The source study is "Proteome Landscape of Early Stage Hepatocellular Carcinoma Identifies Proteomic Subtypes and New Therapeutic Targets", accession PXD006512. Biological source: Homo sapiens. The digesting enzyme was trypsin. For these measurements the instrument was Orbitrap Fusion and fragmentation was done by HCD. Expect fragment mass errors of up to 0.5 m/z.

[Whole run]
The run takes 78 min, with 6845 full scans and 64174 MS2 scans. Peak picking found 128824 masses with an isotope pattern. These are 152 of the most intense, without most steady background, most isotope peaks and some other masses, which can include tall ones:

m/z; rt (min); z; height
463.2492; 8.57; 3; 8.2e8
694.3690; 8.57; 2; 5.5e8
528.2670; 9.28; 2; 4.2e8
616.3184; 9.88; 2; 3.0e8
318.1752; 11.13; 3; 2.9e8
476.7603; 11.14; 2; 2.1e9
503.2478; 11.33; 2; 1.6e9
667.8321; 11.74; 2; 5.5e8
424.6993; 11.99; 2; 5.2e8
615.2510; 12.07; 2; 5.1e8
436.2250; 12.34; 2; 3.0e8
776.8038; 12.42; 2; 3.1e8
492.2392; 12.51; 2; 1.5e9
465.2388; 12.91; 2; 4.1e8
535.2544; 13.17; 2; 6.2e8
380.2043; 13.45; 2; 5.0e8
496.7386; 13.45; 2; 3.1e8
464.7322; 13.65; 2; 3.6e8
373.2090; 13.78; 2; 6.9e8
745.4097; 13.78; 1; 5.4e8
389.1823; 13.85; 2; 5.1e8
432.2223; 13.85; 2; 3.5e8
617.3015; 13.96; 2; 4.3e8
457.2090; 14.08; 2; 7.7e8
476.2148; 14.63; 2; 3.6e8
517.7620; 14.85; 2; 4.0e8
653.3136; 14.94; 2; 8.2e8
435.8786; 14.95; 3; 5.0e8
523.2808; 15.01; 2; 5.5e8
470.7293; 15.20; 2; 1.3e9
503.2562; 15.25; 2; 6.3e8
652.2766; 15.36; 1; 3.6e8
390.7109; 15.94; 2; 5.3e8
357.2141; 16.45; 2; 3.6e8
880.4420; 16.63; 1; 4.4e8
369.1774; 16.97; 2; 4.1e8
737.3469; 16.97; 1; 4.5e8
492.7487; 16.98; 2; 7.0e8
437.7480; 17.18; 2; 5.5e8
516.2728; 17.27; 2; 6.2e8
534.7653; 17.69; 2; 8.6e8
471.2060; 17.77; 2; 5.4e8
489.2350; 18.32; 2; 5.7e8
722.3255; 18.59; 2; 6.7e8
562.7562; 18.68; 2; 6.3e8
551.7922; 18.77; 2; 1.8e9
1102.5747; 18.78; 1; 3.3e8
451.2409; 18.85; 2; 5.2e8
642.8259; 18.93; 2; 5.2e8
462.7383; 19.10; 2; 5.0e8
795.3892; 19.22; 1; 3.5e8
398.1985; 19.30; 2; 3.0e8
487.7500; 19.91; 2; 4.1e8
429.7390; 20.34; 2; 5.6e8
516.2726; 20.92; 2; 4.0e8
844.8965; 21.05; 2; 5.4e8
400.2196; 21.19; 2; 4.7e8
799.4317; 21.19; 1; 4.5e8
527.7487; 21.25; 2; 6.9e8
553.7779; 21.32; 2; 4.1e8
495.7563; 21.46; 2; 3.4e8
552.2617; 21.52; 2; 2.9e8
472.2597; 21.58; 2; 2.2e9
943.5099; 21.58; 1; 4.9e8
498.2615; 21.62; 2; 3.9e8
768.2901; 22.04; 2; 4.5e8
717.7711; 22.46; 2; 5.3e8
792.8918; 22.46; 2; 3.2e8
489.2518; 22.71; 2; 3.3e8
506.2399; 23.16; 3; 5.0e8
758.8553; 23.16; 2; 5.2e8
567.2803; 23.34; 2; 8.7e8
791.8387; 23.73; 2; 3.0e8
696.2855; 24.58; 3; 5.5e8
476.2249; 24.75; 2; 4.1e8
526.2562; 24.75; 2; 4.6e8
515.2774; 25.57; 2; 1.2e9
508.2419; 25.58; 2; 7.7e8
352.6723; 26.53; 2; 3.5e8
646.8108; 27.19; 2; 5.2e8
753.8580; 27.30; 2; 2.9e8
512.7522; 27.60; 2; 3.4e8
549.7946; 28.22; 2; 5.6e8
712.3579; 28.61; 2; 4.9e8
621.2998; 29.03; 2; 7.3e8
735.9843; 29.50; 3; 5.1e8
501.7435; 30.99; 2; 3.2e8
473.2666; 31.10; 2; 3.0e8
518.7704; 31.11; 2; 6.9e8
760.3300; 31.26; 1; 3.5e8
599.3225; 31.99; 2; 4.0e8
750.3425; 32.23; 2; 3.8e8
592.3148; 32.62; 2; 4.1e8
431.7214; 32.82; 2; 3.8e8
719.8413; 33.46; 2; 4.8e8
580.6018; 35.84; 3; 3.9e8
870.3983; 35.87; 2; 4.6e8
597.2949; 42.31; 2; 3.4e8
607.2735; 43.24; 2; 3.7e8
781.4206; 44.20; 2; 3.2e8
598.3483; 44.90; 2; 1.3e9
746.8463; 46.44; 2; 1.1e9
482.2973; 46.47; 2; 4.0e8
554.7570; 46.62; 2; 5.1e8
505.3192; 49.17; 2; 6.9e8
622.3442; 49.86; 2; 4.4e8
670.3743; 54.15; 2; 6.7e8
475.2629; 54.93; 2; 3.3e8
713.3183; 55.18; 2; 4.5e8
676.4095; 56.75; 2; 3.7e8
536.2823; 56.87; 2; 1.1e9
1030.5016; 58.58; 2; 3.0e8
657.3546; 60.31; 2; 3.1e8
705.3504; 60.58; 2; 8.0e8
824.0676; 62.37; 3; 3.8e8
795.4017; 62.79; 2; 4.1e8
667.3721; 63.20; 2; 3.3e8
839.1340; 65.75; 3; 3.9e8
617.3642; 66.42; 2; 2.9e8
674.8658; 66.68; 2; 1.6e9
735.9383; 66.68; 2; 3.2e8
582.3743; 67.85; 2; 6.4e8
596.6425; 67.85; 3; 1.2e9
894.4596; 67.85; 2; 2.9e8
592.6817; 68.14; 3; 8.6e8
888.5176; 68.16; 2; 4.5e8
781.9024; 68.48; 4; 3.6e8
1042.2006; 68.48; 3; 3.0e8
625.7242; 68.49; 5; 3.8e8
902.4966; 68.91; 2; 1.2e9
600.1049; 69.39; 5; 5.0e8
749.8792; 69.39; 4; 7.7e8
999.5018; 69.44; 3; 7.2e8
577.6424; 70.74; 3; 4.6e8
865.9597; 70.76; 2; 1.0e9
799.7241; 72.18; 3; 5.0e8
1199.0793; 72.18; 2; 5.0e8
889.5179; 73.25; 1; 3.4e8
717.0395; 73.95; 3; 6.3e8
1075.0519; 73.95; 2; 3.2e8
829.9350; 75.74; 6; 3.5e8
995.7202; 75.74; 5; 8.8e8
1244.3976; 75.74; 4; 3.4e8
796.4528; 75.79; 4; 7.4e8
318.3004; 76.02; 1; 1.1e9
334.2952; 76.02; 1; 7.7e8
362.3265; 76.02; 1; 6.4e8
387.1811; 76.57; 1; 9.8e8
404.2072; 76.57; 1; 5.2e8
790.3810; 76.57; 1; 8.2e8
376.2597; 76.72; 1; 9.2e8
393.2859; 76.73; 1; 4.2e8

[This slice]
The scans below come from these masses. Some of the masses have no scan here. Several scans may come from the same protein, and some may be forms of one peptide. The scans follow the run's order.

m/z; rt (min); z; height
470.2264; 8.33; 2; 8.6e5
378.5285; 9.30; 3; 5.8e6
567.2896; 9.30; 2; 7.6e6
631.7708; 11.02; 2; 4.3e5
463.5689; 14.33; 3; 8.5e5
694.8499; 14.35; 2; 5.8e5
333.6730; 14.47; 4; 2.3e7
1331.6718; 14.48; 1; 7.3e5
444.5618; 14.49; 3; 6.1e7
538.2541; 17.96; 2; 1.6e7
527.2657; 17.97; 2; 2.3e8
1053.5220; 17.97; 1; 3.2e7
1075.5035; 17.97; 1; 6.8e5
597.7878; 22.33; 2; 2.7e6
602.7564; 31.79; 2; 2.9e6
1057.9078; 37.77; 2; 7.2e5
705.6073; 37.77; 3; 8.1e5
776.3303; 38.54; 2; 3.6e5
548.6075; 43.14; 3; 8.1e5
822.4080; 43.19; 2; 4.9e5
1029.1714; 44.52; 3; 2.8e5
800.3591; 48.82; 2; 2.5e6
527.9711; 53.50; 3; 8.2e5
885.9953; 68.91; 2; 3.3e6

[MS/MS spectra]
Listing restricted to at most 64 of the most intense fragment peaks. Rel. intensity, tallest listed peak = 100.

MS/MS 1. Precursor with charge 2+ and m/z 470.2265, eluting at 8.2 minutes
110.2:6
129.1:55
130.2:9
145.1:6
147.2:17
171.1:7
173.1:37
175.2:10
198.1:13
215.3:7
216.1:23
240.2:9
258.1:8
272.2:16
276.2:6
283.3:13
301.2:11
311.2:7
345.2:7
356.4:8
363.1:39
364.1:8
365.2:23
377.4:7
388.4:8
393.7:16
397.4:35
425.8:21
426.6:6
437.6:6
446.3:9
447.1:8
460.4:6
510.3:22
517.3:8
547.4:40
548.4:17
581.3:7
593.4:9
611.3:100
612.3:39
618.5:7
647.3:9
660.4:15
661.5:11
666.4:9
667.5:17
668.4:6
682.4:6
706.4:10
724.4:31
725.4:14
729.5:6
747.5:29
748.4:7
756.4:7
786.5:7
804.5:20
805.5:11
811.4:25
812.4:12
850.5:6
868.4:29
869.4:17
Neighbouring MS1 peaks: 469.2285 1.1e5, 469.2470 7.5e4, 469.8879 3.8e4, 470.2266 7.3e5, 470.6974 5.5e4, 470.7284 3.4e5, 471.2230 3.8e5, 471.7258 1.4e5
Peak identities: 147.2 [y1 +K], 276.2 [y2 +E], 363.1 [y3 +S], 510.3 [y4 +M[Oxidation]], 611.3 [y5 +T], 724.4 [y6 +L], 811.4 [y7 +S], 868.4 [y8 +G], 129.1 [b2 +AG], 216.1 [b3 +S], 345.2 [y3-H2O], 706.4 [y6-H2O], 850.5 [y8-H2O], 198.1 [b3-H2O], 311.2 [b4-H2O], 301.2 [a4], 364.1 [y3 isotope], 612.3 [y5 isotope], 725.4 [y6 isotope], 812.4 [y7 isotope], 869.4 [y8 isotope]
What it could be:
1. AGSLTM[Oxidation]SEK - secure, 99%

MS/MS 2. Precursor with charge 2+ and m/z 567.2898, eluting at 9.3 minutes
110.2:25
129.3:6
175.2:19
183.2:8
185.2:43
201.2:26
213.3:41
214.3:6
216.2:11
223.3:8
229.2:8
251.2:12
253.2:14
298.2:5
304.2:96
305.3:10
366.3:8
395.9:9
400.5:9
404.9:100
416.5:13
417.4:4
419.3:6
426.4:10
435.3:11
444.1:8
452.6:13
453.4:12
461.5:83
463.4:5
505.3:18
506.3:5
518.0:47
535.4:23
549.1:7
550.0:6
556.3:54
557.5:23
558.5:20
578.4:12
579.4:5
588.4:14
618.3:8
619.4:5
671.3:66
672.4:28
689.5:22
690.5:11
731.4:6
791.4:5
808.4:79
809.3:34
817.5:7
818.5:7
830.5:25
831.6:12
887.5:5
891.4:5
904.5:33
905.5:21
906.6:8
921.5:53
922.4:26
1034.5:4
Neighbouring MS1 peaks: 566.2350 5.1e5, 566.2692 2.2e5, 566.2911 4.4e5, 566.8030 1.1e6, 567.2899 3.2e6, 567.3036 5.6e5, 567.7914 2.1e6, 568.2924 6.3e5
Peak identities: 175.2 [y1 +R], 304.2 [y2 +E], 419.3 [y3 +D], 556.3 [y4 +H], 671.3 [y5 +D], 808.4 [y6 +H], 404.9 [y6++], 921.5 [y7 +L], 461.5 [y7++], 1034.5 [y8 +L], 518.0 [y8++], 213.3 [b2 +VL], 463.4 [b4 +LH], 578.4 [b5 +D], 830.5 [b7 +HD], 791.4 [y6-NH3], 395.9 [y6-H2O++], 185.2 [a2], 298.2 [a3], 435.3 [a4], 110.2 [imm(H)], 557.5 [y4 isotope], 579.4 [b5 isotope], 672.4 [y5 isotope], 809.3 [y6 isotope], 831.6 [b7 isotope], 922.4 [y7 isotope]
What it could be:
1. VLLHDHDER - secure, 99%

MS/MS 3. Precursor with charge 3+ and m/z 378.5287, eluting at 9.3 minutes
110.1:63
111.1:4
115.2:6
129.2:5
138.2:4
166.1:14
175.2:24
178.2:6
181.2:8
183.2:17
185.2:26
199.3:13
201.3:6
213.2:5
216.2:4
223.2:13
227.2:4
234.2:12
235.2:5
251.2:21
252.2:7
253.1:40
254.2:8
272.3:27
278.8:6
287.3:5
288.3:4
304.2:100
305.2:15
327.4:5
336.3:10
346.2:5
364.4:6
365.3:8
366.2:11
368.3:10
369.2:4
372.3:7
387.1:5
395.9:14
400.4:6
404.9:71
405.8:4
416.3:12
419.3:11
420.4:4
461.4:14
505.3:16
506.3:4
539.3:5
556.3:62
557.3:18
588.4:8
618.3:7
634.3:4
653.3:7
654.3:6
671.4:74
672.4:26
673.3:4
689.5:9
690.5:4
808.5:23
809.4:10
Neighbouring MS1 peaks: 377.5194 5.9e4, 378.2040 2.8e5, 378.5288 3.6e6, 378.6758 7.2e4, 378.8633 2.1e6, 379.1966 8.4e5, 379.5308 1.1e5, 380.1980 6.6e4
The same neutral mass as scan 2, in a different charge state and at about the same time. The peaks in common include that scan's y1, y2, y3, y4, y5, y6, y6++ and y7++.
Peak identities: 175.2 [y1 +R], 304.2 [y2 +E], 419.3 [y3 +D], 556.3 [y4 +H], 278.8 [y4++], 671.4 [y5 +D], 336.3 [y5++], 808.5 [y6 +H], 404.9 [y6++], 461.4 [y7++ +L], 213.2 [b2 +VL], 539.3 [y4-NH3], 653.3 [y5-H2O], 395.9 [y6-H2O++], 223.2 [b4-H2O++], 185.2 [a2], 110.1 [imm(H)], 420.4 [y3 isotope], 557.3 [y4 isotope], 672.4 [y5 isotope], 809.4 [y6 isotope]
What it could be:
1. VLLHDHDER - secure, 99%

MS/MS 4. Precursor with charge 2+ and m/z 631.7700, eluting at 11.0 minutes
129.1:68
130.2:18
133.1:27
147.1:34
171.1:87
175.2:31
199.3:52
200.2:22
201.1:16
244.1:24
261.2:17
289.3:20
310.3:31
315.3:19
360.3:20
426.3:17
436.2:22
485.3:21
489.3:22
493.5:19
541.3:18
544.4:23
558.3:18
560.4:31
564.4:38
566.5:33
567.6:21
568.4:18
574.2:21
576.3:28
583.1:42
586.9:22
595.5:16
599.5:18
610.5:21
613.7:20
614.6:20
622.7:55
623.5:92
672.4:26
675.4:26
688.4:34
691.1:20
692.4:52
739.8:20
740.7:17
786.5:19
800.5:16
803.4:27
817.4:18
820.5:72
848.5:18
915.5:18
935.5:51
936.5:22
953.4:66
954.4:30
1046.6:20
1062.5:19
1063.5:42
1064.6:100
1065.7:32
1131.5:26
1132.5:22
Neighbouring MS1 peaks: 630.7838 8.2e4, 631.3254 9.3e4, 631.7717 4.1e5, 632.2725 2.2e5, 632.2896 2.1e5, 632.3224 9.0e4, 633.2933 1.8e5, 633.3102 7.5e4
Peak identities: 147.1 [y1 +K], 310.3 [y2 +Y], 672.4 [y5 +PQD[Cation:Na]], 800.5 [y6 +K], 915.5 [y7 +D], 1131.5 [y9 +SE], 566.5 [y9++], 688.4 [b6], 953.4 [b8 +QD[Cation:Na]], 129.1 [y1-H2O], 574.2 [b5-NH3], 622.7 [p-H2O++], 954.4 [b8 isotope], 1132.5 [y9 isotope]
What it could be:
1. MSEDKPQDYK with a sodium ion in place of a proton (+21.982 Da) (unlocalised) - probable, 90%

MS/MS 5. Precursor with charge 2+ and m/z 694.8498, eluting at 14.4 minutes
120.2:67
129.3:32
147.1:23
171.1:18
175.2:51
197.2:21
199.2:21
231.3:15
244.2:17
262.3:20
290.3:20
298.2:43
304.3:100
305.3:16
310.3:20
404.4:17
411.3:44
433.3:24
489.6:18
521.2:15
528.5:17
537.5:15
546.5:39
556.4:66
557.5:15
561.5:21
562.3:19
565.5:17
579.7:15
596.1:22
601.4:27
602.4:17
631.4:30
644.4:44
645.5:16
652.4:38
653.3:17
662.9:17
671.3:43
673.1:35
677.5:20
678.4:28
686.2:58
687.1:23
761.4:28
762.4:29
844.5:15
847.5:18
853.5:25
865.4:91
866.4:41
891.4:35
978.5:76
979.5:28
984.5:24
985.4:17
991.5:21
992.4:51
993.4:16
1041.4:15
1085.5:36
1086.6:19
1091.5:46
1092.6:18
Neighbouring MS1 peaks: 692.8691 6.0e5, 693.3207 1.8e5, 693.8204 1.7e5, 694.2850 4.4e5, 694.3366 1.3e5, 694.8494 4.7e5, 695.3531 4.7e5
Relative to scan 2, this peptide measures about 255.12 Da heavier. Recurring here: scan 2's y1, y2, y4 and y5. Shifted by that mass: scan 2's b7 to 1085.5 (b9 here).
Peak identities: 175.2 [y1 +R], 304.3 [y2 +E], 556.4 [y4 +HD], 671.3 [y5 +D], 865.4 [y6 +H[Carbamidomethyl]], 433.3 [y6++], 978.5 [y7 +L], 1091.5 [y8 +L], 546.5 [y8++], 596.1 [y9++ +V], 644.4 [y10++ +P], 199.2 [b2 +TP], 298.2 [b3 +V], 411.3 [b4 +L], 1085.5 [b9], 171.1 [a2], 686.2 [p-H2O++], 557.5 [y4 isotope], 866.4 [y6 isotope], 979.5 [y7 isotope], 1086.6 [b9 isotope], 1092.6 [y8 isotope]
What it could be:
1. TPVLLH[Carbamidomethyl]DHDER - probable, 90%

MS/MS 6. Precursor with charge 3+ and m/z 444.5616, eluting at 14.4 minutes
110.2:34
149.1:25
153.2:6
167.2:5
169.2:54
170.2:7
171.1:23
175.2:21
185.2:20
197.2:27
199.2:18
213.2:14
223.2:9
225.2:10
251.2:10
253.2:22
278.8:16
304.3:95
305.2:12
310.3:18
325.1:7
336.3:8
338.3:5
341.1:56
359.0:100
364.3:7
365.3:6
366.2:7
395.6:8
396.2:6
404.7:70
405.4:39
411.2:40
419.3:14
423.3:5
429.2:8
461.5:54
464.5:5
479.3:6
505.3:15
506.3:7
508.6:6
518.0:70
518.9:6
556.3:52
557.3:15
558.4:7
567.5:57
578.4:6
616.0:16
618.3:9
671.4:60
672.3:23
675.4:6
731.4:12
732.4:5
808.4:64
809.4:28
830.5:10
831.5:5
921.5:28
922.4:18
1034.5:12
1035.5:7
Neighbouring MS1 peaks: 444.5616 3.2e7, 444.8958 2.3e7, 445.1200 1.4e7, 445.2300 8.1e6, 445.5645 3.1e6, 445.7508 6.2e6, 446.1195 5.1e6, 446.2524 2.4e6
Compared with scan 5, this peptide measures about 57.02 Da lighter. Recurring here: that scan's b2, y1, y2, y4 and y5. Moved by the same mass, divided by the ion's charge: scan 5's y6 to 808.4, y6++ to 404.7, y7 to 921.5, y8 to 1034.5, y8++ to 518.0.
Peak identities: 175.2 [y1 +R], 304.3 [y2 +E], 419.3 [y3 +D], 556.3 [y4 +H], 278.8 [y4++], 671.4 [y5 +D], 336.3 [y5++], 808.4 [y6 +H], 404.7 [y6++], 921.5 [y7 +L], 461.5 [y7++], 1034.5 [y8 +L], 518.0 [y8++], 567.5 [y9++ +V], 616.0 [y10++ +P], 199.2 [b2 +TP], 171.1 [a2], 110.2 [imm(H)], 557.3 [y4 isotope], 672.3 [y5 isotope], 809.4 [y6 isotope], 922.4 [y7 isotope], 1035.5 [y8 isotope]
What it could be:
1. TPVLLHDHDER - secure, 99%

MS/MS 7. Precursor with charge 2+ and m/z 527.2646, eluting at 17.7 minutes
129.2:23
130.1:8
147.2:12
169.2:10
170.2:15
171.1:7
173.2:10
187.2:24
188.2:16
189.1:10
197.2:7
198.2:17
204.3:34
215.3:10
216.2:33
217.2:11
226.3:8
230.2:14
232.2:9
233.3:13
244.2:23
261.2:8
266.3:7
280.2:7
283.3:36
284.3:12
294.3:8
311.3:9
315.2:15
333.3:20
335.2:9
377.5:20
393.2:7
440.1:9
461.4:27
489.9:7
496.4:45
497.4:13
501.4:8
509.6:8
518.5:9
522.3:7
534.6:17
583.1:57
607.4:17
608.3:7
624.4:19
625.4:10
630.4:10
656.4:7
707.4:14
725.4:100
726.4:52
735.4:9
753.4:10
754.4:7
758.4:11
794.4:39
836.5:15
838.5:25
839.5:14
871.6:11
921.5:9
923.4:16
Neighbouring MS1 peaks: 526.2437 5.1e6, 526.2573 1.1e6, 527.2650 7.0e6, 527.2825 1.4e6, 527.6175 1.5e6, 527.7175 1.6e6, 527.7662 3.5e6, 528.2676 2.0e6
Peak identities: 147.2 [y1 +K], 204.3 [y2 +G], 333.3 [y3 +E], 496.4 [y4 +Y], 624.4 [y5 +Q], 725.4 [y6 +T], 838.5 [y7 +L], 216.2 [b3 +GGT], 129.2 [y1-H2O], 187.2 [y2-NH3], 315.2 [y3-H2O], 607.4 [y5-NH3], 707.4 [y6-H2O], 921.5 [y8-H2O], 489.9 [y9-H2O++], 198.2 [b3-H2O], 311.3 [b4-H2O], 518.5 [p-H2O++], 497.4 [y4 isotope], 608.3 [y5-NH3 isotope], 625.4 [y5 isotope], 726.4 [y6 isotope], 839.5 [y7 isotope]
What it could be:
1. GGTLTQYEGK - secure, 99%

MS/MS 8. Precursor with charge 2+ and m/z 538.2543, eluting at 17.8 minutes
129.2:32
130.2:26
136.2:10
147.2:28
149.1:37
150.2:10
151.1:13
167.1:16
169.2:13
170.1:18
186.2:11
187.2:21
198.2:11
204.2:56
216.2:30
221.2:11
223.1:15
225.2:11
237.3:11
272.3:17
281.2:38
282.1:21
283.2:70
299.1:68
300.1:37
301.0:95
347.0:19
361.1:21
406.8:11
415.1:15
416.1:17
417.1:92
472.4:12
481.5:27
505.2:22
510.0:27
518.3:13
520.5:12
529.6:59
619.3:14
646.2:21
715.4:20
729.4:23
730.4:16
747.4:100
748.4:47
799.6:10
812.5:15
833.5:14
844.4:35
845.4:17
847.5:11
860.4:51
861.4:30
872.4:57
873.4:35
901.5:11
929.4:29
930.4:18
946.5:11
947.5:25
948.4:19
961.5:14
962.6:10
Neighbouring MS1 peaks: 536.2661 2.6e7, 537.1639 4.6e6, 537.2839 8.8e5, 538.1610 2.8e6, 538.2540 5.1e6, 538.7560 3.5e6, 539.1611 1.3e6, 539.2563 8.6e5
Against scan 7, the neutral mass is about 21.98 Da heavier. The peaks in common include that scan's b3, y1 and y2. Shifted by that mass: scan 7's y4 to 518.3, y5 to 646.2, y6 to 747.4, y7 to 860.4.
Peak identities: 147.2 [y1 +K], 204.2 [y2 +G], 518.3 [y4 +YE[Cation:Na]], 646.2 [y5 +Q], 747.4 [y6 +T], 860.4 [y7 +L], 961.5 [y8 +T], 481.5 [y8++], 510.0 [y9++ +G], 216.2 [b3 +GGT], 872.4 [b8], 929.4 [b9 +G], 129.2 [y1-H2O], 186.2 [y2-H2O], 187.2 [y2-NH3], 729.4 [y6-H2O], 198.2 [b3-H2O], 901.5 [a9], 529.6 [p-H2O++], 136.2 [imm(Y)], 748.4 [y6 isotope], 861.4 [y7 isotope], 873.4 [b8 isotope], 930.4 [b9 isotope], 962.6 [y8 isotope]
What it could be:
1. GGTLTQYEGK plus a sodium ion in place of a proton (+21.982 Da), site not determined - probable, 90%

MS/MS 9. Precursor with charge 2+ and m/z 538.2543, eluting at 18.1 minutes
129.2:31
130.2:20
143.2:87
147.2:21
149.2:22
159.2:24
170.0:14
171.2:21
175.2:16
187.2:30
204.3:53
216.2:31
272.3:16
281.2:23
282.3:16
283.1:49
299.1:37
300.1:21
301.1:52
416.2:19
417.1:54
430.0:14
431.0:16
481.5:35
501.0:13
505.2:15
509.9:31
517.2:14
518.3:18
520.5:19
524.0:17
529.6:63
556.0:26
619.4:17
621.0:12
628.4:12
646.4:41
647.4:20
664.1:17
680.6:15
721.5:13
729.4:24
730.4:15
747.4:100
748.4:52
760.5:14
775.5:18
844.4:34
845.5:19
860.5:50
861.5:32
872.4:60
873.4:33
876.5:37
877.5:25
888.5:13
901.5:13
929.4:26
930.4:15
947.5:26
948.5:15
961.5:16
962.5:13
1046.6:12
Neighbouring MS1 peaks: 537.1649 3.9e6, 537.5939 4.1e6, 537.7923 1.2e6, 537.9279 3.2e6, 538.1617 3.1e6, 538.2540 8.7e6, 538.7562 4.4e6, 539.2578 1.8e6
The same precursor as scan 8 and at about the same time. The peaks in common include that scan's y2, y4, y5, y6, y7, y8, y8++ and y9++.
Peak identities: 147.2 [y1 +K], 204.3 [y2 +G], 518.3 [y4 +YE[Cation:Na]], 646.4 [y5 +Q], 747.4 [y6 +T], 860.5 [y7 +L], 431.0 [y7++], 961.5 [y8 +T], 481.5 [y8++], 509.9 [y9++ +G], 216.2 [b3 +GGT], 721.5 [b7], 872.4 [b8 +E[Cation:Na]], 929.4 [b9 +G], 129.2 [y1-H2O], 187.2 [y2-NH3], 628.4 [y5-H2O], 729.4 [y6-H2O], 529.6 [p-H2O++], 647.4 [y5 isotope], 748.4 [y6 isotope], 861.5 [y7 isotope], 873.4 [b8 isotope], 930.4 [b9 isotope]
What it could be:
1. GGTLTQYEGK + a sodium ion in place of a proton (+21.982 Da) (site open) - probable, 90%

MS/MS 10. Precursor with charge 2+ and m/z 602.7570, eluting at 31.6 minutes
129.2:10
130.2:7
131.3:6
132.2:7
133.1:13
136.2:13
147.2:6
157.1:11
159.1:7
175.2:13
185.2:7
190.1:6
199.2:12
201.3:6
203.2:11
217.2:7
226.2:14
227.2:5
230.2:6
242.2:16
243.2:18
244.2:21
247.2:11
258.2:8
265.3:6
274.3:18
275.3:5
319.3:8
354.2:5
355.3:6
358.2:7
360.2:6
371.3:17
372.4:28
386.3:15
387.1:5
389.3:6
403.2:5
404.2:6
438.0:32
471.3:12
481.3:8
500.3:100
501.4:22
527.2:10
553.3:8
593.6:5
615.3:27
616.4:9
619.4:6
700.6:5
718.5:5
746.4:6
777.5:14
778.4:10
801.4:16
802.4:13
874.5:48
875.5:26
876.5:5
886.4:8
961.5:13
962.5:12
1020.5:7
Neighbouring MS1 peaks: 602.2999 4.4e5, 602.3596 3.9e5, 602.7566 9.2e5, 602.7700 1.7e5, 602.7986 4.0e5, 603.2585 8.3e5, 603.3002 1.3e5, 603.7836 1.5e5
Peak identities: 175.2 [y1 +R], 274.3 [y2 +V], 403.2 [y3 +E], 500.3 [y4 +P], 615.3 [y5 +D], 801.4 [y6 +W], 961.5 [y7 +C[Carbamidomethyl]], 481.3 [y7++], 244.2 [b2 +EN], 404.2 [b3 +C[Carbamidomethyl]], 157.1 [y1-H2O], 226.2 [b2-H2O], 386.3 [y3-NH3 or b3-H2O], 159.1 [imm(W)], 501.4 [y4 isotope], 616.4 [y5 isotope]
What it could be:
1. ENC[Carbamidomethyl]WDPEVR - secure, 99%

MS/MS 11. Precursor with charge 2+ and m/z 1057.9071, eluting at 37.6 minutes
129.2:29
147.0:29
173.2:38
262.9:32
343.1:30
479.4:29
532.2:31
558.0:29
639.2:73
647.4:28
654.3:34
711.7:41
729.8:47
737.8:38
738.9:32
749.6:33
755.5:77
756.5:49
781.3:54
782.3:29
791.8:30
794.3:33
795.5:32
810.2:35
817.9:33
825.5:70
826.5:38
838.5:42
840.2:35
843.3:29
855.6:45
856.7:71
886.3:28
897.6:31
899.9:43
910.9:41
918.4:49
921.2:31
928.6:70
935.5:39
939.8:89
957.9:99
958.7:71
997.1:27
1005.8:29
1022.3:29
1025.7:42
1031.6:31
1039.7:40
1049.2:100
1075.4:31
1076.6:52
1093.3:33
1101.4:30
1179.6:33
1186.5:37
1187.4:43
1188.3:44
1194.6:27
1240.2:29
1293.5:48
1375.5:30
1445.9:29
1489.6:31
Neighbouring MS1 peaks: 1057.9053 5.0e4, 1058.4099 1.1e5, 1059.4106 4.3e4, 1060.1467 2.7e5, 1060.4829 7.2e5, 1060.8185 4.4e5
Peak identities: 147.0 [y1 +K], 479.4 [y4 +FNA], 639.2 [y5 +C[Carbamidomethyl]], 928.6 [y8 +STT], 1194.6 [y10 +E[Cation:Na]D], 1293.5 [y11 +V], 647.4 [y11++], 957.9 [y16++], 921.2 [b8], 1187.4 [b10 +E[Cation:Na]D], 1375.5 [b12 +ST], 129.2 [y1-H2O], 173.2 [a2], 1049.2 [p-H2O++]
What it could be:
1. SLGEC[Carbamidomethyl]C[Carbamidomethyl]DVEDSTTC[Carbamidomethyl]FNAK with a sodium ion in place of a proton (+21.982 Da) (unlocalised) - uncertain, 40%

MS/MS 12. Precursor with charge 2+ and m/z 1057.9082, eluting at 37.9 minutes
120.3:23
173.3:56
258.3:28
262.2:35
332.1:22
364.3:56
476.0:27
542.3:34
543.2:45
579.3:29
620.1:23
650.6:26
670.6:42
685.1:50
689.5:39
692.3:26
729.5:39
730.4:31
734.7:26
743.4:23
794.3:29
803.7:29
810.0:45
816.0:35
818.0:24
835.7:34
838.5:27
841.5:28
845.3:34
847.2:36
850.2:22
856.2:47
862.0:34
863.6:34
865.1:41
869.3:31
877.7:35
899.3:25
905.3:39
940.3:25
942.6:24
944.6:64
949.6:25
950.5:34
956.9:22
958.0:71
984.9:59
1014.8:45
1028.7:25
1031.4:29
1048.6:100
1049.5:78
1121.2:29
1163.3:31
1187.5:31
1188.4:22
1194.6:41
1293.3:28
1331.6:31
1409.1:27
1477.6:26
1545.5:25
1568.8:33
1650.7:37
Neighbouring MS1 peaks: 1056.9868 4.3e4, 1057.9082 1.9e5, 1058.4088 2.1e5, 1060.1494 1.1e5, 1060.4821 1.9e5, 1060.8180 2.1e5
Peak identities: 332.1 [y3 +NAK], 841.5 [y7], 1194.6 [y10 +ED[Cation:Na]S], 1293.3 [y11 +V], 1568.8 [y13 +C[Carbamidomethyl]D], 865.1 [y14++ +C[Carbamidomethyl]], 958.0 [y16++ +GE], 1014.8 [y17++ +L], 258.3 [b3 +SLG], 1187.5 [b10], 173.3 [a2], 794.3 [a7], 1048.6 [p-H2O++], 120.3 [imm(F)], 1188.4 [b10 isotope]
What it could be:
1. SLGEC[Carbamidomethyl]C[Carbamidomethyl]DVEDSTTC[Carbamidomethyl]FNAK + a sodium ion in place of a proton (+21.982 Da) (site open) - probable, 90%

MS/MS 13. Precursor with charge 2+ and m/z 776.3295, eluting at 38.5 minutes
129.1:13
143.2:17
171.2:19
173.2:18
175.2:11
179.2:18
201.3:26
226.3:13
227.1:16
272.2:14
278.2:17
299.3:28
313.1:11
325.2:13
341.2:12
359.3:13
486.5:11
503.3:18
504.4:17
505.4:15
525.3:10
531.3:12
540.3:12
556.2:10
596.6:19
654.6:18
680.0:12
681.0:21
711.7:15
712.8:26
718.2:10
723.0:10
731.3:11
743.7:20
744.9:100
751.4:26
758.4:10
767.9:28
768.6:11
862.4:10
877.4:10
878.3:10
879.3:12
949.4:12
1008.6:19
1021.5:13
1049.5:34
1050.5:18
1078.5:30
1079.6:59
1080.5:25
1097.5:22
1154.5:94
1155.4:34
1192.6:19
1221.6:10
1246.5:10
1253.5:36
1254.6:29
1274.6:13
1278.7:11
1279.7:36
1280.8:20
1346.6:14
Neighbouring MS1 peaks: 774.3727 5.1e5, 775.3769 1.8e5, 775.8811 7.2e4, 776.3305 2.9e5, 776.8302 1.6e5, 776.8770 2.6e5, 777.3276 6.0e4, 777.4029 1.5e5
Peak identities: 179.2 [y1 +C[Carbamidomethyl]], 278.2 [y2 +V], 503.3 [y4 +PQ], 751.4 [y6 +PE[Cation:Na]], 1097.5 [y9 +GC[Carbamidomethyl]E], 1154.5 [y10 +G], 1253.5 [y11 +V], 171.2 [b2 +GL], 299.3 [b3 +Q], 1049.5 [b10], 1274.6 [b12 +PQ], 862.4 [y7-H2O], 143.2 [a2], 1021.5 [a10], 1050.5 [b10 isotope], 1155.4 [y10 isotope], 1254.6 [y11 isotope]
What it could be:
1. GLQVGGC[Carbamidomethyl]EPEPQVC[Carbamidomethyl] with a sodium ion in place of a proton (+21.982 Da); the site is not settled - probable, 90%

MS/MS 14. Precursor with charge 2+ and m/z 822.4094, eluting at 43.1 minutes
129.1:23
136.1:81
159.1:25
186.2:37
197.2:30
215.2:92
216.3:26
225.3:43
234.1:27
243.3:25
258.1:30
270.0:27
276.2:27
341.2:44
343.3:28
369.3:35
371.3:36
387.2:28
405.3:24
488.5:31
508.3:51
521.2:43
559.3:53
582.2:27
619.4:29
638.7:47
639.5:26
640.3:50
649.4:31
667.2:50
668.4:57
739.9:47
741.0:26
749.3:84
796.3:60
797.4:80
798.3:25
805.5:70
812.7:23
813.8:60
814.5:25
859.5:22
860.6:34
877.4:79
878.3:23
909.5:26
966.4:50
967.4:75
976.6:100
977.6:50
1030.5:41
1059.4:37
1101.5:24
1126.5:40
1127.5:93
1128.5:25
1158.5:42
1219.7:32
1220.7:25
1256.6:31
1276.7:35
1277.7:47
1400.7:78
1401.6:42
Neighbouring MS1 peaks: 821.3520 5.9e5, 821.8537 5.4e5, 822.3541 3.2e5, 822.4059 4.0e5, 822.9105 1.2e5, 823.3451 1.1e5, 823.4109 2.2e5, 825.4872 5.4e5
Peak identities: 234.1 [y2 +SK], 371.3 [y3 +H], 508.3 [y4 +H], 877.4 [y7 +QLQ], 976.6 [y8 +V], 582.2 [y9++ +W], 1219.7 [y10 +G], 1276.7 [y11 +G], 668.4 [b6], 129.1 [y1-H2O], 619.4 [y5-NH3], 859.5 [y7-H2O], 813.8 [p-H2O++], 136.1 [imm(Y)], 159.1 [imm(W)], 878.3 [y7 isotope], 977.6 [y8 isotope], 1220.7 [y10 isotope]
What it could be:
1. FGYGGWVQLQHHSK - secure, 99%

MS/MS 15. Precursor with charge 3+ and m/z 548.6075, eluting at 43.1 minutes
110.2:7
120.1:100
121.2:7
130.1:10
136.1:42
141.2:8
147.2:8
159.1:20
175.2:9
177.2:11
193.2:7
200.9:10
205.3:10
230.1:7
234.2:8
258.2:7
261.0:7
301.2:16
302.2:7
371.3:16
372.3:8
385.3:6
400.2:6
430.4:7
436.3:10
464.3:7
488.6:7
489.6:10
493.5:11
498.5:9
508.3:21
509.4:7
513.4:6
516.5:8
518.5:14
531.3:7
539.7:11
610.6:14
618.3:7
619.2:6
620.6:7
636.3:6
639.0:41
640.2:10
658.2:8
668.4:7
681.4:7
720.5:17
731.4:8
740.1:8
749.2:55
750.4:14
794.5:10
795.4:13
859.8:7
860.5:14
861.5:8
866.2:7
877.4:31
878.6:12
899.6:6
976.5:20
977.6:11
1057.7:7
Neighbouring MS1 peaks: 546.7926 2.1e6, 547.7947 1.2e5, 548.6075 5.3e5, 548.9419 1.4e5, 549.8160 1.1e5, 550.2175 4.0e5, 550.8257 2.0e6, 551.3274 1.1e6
The same neutral mass as scan 14, in a different charge state and at about the same time. Shared peaks include scan 14's b6, y2, y3, y4, y7 and y8.
Peak identities: 147.2 [y1 +K], 234.2 [y2 +S], 371.3 [y3 +H], 508.3 [y4 +H], 636.3 [y5 +Q], 877.4 [y7 +QL], 976.5 [y8 +V], 610.6 [y10++ +GW], 639.0 [y11++ +G], 720.5 [y12++ +Y], 205.3 [b2 +FG], 668.4 [b6], 130.1 [y1-NH3], 618.3 [y5-H2O], 731.4 [y6-H2O], 860.5 [y7-NH3], 464.3 [b5-H2O], 177.2 [a2], 110.2 [imm(H)], 120.1 [imm(F)], 136.1 [imm(Y)], 159.1 [imm(W)], 509.4 [y4 isotope], 861.5 [y7-NH3 isotope], 878.6 [y7 isotope], 977.6 [y8 isotope]
What it could be:
1. FGYGGWVQLQHHSK - secure, 99%

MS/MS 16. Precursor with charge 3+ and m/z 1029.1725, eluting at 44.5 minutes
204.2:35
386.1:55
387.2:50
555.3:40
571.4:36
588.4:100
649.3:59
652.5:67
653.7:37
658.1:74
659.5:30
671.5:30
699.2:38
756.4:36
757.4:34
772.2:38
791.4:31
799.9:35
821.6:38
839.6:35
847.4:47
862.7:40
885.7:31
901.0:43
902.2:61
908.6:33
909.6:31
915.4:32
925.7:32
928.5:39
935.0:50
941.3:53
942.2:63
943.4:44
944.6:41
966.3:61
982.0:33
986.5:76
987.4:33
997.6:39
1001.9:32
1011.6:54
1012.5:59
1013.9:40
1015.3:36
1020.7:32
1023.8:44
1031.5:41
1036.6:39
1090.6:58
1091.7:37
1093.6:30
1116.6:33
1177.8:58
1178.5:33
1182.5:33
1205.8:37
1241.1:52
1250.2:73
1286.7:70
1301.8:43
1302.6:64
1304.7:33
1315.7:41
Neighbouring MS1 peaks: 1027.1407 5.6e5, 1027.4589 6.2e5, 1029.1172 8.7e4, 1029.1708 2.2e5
Peak identities: 204.2 [y2 +GK], 588.4 [y6], 659.5 [y7 +A], 1090.6 [y12], 1177.8 [y13 +S], 652.5 [b6], 1036.6 [b9 +QQQ], 1286.7 [b11 +SY], 982.0 [y20++ or y28+++], 1091.7 [y12 isotope]
What it could be:
1. AAVSHWQQQSYLDSGIHSGATTTAPSLSGK - probable, 90%

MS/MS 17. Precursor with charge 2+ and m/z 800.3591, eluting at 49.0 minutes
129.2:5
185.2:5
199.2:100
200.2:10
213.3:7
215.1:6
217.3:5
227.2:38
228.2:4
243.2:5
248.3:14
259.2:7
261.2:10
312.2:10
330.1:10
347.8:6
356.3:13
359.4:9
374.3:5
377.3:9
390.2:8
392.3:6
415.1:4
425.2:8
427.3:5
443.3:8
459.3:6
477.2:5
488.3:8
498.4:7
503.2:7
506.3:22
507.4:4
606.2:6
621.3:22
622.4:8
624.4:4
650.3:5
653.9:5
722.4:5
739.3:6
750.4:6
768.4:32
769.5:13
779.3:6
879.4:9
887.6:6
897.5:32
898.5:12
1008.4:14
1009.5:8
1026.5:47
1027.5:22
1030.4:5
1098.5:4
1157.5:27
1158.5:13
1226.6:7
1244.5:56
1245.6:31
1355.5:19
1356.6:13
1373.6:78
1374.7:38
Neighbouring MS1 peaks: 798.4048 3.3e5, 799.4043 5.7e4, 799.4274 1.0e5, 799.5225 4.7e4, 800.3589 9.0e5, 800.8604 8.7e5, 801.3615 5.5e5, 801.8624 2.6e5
Peak identities: 248.3 [y2 +TK], 377.3 [y3 +E], 506.3 [y4 +E], 621.3 [y5 +D], 768.4 [y6 +F], 897.5 [y7 +E], 1026.5 [y8 +E], 1157.5 [y9 +M], 1244.5 [y10 +S], 1373.6 [y11 +E], 227.2 [b2 +LI], 356.3 [b3 +E], 443.3 [b4 +S], 129.2 [y1-H2O], 488.3 [y4-H2O], 750.4 [y6-H2O], 879.4 [y7-H2O], 1008.4 [y8-H2O], 1226.6 [y10-H2O], 1355.5 [y11-H2O], 425.2 [b4-H2O], 199.2 [a2], 507.4 [y4 isotope], 622.4 [y5 isotope], 769.5 [y6 isotope], 898.5 [y7 isotope], 1027.5 [y8 isotope], 1158.5 [y9 isotope], 1245.6 [y10 isotope], 1374.7 [y11 isotope]
What it could be:
1. LIESMEEFDEETK - secure, 99%

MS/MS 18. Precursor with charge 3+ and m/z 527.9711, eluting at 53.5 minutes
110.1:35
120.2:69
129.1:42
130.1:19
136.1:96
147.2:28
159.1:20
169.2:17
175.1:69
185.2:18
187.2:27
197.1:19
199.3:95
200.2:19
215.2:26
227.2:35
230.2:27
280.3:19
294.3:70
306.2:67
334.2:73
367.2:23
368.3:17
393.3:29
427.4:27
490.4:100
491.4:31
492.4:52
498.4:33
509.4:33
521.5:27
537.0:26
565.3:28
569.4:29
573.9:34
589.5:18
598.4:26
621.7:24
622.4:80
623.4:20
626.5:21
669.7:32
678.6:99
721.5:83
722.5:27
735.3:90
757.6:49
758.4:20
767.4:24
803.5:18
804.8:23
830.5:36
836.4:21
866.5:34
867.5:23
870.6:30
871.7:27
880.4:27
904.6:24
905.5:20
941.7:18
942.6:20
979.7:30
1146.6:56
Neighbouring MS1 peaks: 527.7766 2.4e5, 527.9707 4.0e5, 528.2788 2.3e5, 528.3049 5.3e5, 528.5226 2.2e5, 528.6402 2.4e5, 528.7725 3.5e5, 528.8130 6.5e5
Peak identities: 147.2 [y1 +K], 294.3 [y2 +F], 393.3 [y3 +V], 197.1 [y3++], 490.4 [y4 +P], 589.5 [y5 +V], 803.5 [y7 +DV], 904.6 [y8 +T], 521.5 [y9++ +H], 565.3 [y10++ +S], 621.7 [y11++ +N], 678.6 [y12++ +L], 735.3 [y13++ +L], 227.2 [b2 +IL], 129.1 [y1-H2O], 199.3 [a2], 110.1 [imm(H)], 120.2 [imm(F)], 491.4 [y4 isotope]
What it could be:
1. ILLNSHTDVVPVFK - secure, 99%

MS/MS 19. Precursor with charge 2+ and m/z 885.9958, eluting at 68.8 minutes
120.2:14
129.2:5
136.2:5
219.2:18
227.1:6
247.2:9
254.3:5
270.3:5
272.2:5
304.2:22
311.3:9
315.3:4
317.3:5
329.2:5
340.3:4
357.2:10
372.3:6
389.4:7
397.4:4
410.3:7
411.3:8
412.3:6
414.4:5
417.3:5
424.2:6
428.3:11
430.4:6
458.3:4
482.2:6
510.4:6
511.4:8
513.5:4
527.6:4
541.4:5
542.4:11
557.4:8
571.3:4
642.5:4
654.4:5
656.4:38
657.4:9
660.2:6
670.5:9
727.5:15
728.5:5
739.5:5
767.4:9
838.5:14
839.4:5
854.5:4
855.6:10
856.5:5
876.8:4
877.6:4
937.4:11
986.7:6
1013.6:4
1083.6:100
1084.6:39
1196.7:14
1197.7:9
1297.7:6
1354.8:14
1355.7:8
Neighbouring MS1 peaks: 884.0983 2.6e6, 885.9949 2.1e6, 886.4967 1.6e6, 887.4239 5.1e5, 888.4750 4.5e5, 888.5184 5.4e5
Peak identities: 317.3 [y3 +AVK], 430.4 [y4 +L], 656.4 [y6 +PE], 727.5 [y7 +A], 855.6 [y8 +Q], 428.3 [y8++], 986.7 [y9 +M], 1083.6 [y10 +P], 1196.7 [y11 +L], 1297.7 [y12 +T], 1354.8 [y13 +G], 247.2 [b2 +FV], 304.2 [b3 +G], 417.3 [b4 +L], 541.4 [y5-H2O], 838.5 [y8-NH3], 557.4 [b6-H2O], 670.5 [b7-H2O], 767.4 [b8-H2O], 219.2 [a2], 389.4 [a4], 542.4 [y10++ or y5-NH3], 657.4 [y6 isotope], 728.5 [y7 isotope], 839.4 [y8-NH3 isotope], 856.5 [y8 isotope], 1084.6 [y10 isotope], 1197.7 [y11 isotope], 1355.7 [y13 isotope]
What it could be:
1. FVGLGTLPMQAPELAVK - secure, 99%

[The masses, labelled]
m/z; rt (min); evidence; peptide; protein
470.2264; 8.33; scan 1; AGSLTM[Oxidation]SEK; UGP2
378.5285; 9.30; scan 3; VLLHDHDER; ACY1
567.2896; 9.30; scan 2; VLLHDHDER; ACY1
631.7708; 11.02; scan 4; MSEDKPQDYK and a sodium ion in place of a proton (+21.982 Da), position not fixed by the fragments; CTNNB1
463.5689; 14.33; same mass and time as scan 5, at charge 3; TPVLLH[Carbamidomethyl]DHDER; ACY1
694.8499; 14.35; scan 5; TPVLLH[Carbamidomethyl]DHDER; ACY1
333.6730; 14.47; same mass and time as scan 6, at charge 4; TPVLLHDHDER; ACY1
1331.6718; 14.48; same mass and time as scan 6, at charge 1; TPVLLHDHDER; ACY1
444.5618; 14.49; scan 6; TPVLLHDHDER; ACY1
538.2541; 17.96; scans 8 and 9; GGTLTQYEGK plus a sodium ion in place of a proton (+21.982 Da), site not determined; UGP2
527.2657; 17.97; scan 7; GGTLTQYEGK; UGP2
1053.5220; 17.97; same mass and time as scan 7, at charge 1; GGTLTQYEGK; UGP2
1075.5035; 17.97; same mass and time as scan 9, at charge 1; GGTLTQYEGK with a sodium ion in place of a proton (+21.982 Da); the site is not settled; UGP2
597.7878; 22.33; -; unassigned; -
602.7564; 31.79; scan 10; ENC[Carbamidomethyl]WDPEVR; ACMSD
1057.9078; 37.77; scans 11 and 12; SLGEC[Carbamidomethyl]C[Carbamidomethyl]DVEDSTTC[Carbamidomethyl]FNAK with a sodium ion in place of a proton (+21.982 Da) (unlocalised); GC
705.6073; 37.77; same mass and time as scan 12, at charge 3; SLGEC[Carbamidomethyl]C[Carbamidomethyl]DVEDSTTC[Carbamidomethyl]FNAK + a sodium ion in place of a proton (+21.982 Da) (site open); GC
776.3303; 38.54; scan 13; GLQVGGC[Carbamidomethyl]EPEPQVC[Carbamidomethyl] with a sodium ion in place of a proton (+21.982 Da); the site is not settled; THOP1
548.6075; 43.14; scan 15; FGYGGWVQLQHHSK; ACMSD
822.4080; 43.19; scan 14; FGYGGWVQLQHHSK; ACMSD
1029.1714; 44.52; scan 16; AAVSHWQQQSYLDSGIHSGATTTAPSLSGK; CTNNB1
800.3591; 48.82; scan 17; LIESMEEFDEETK; ACMSD
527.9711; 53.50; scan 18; ILLNSHTDVVPVFK; ACY1
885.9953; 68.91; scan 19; FVGLGTLPMQAPELAVK; ACMSD

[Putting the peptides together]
- Scans 1, 7, 8 and 9: 2 peptides of UTP--glucose-1-phosphate uridylyltransferase (UGP2, Q16851). These scans cover residues 292-301 and 413-421 of its 508 residues.
- Scans 2, 3, 5, 6 and 18: 3 peptides of Aminoacylase-1 (ACY1, Q03154). These scans cover residues 75-88 and 368-378 of its 408 residues.
- Scans 4 and 16: 2 peptides of Catenin beta-1 (CTNNB1, P35222). These scans cover residues 20-49 and 662-671 of its 781 residues.
- Scans 10, 14, 15, 17 and 19: 4 peptides of 2-amino-3-carboxymuconate-6-semialdehyde decarboxylase (ACMSD, Q8TDX5). These scans cover residues 21-34, 51-59, 111-127 and 304-316 of its 336 residues.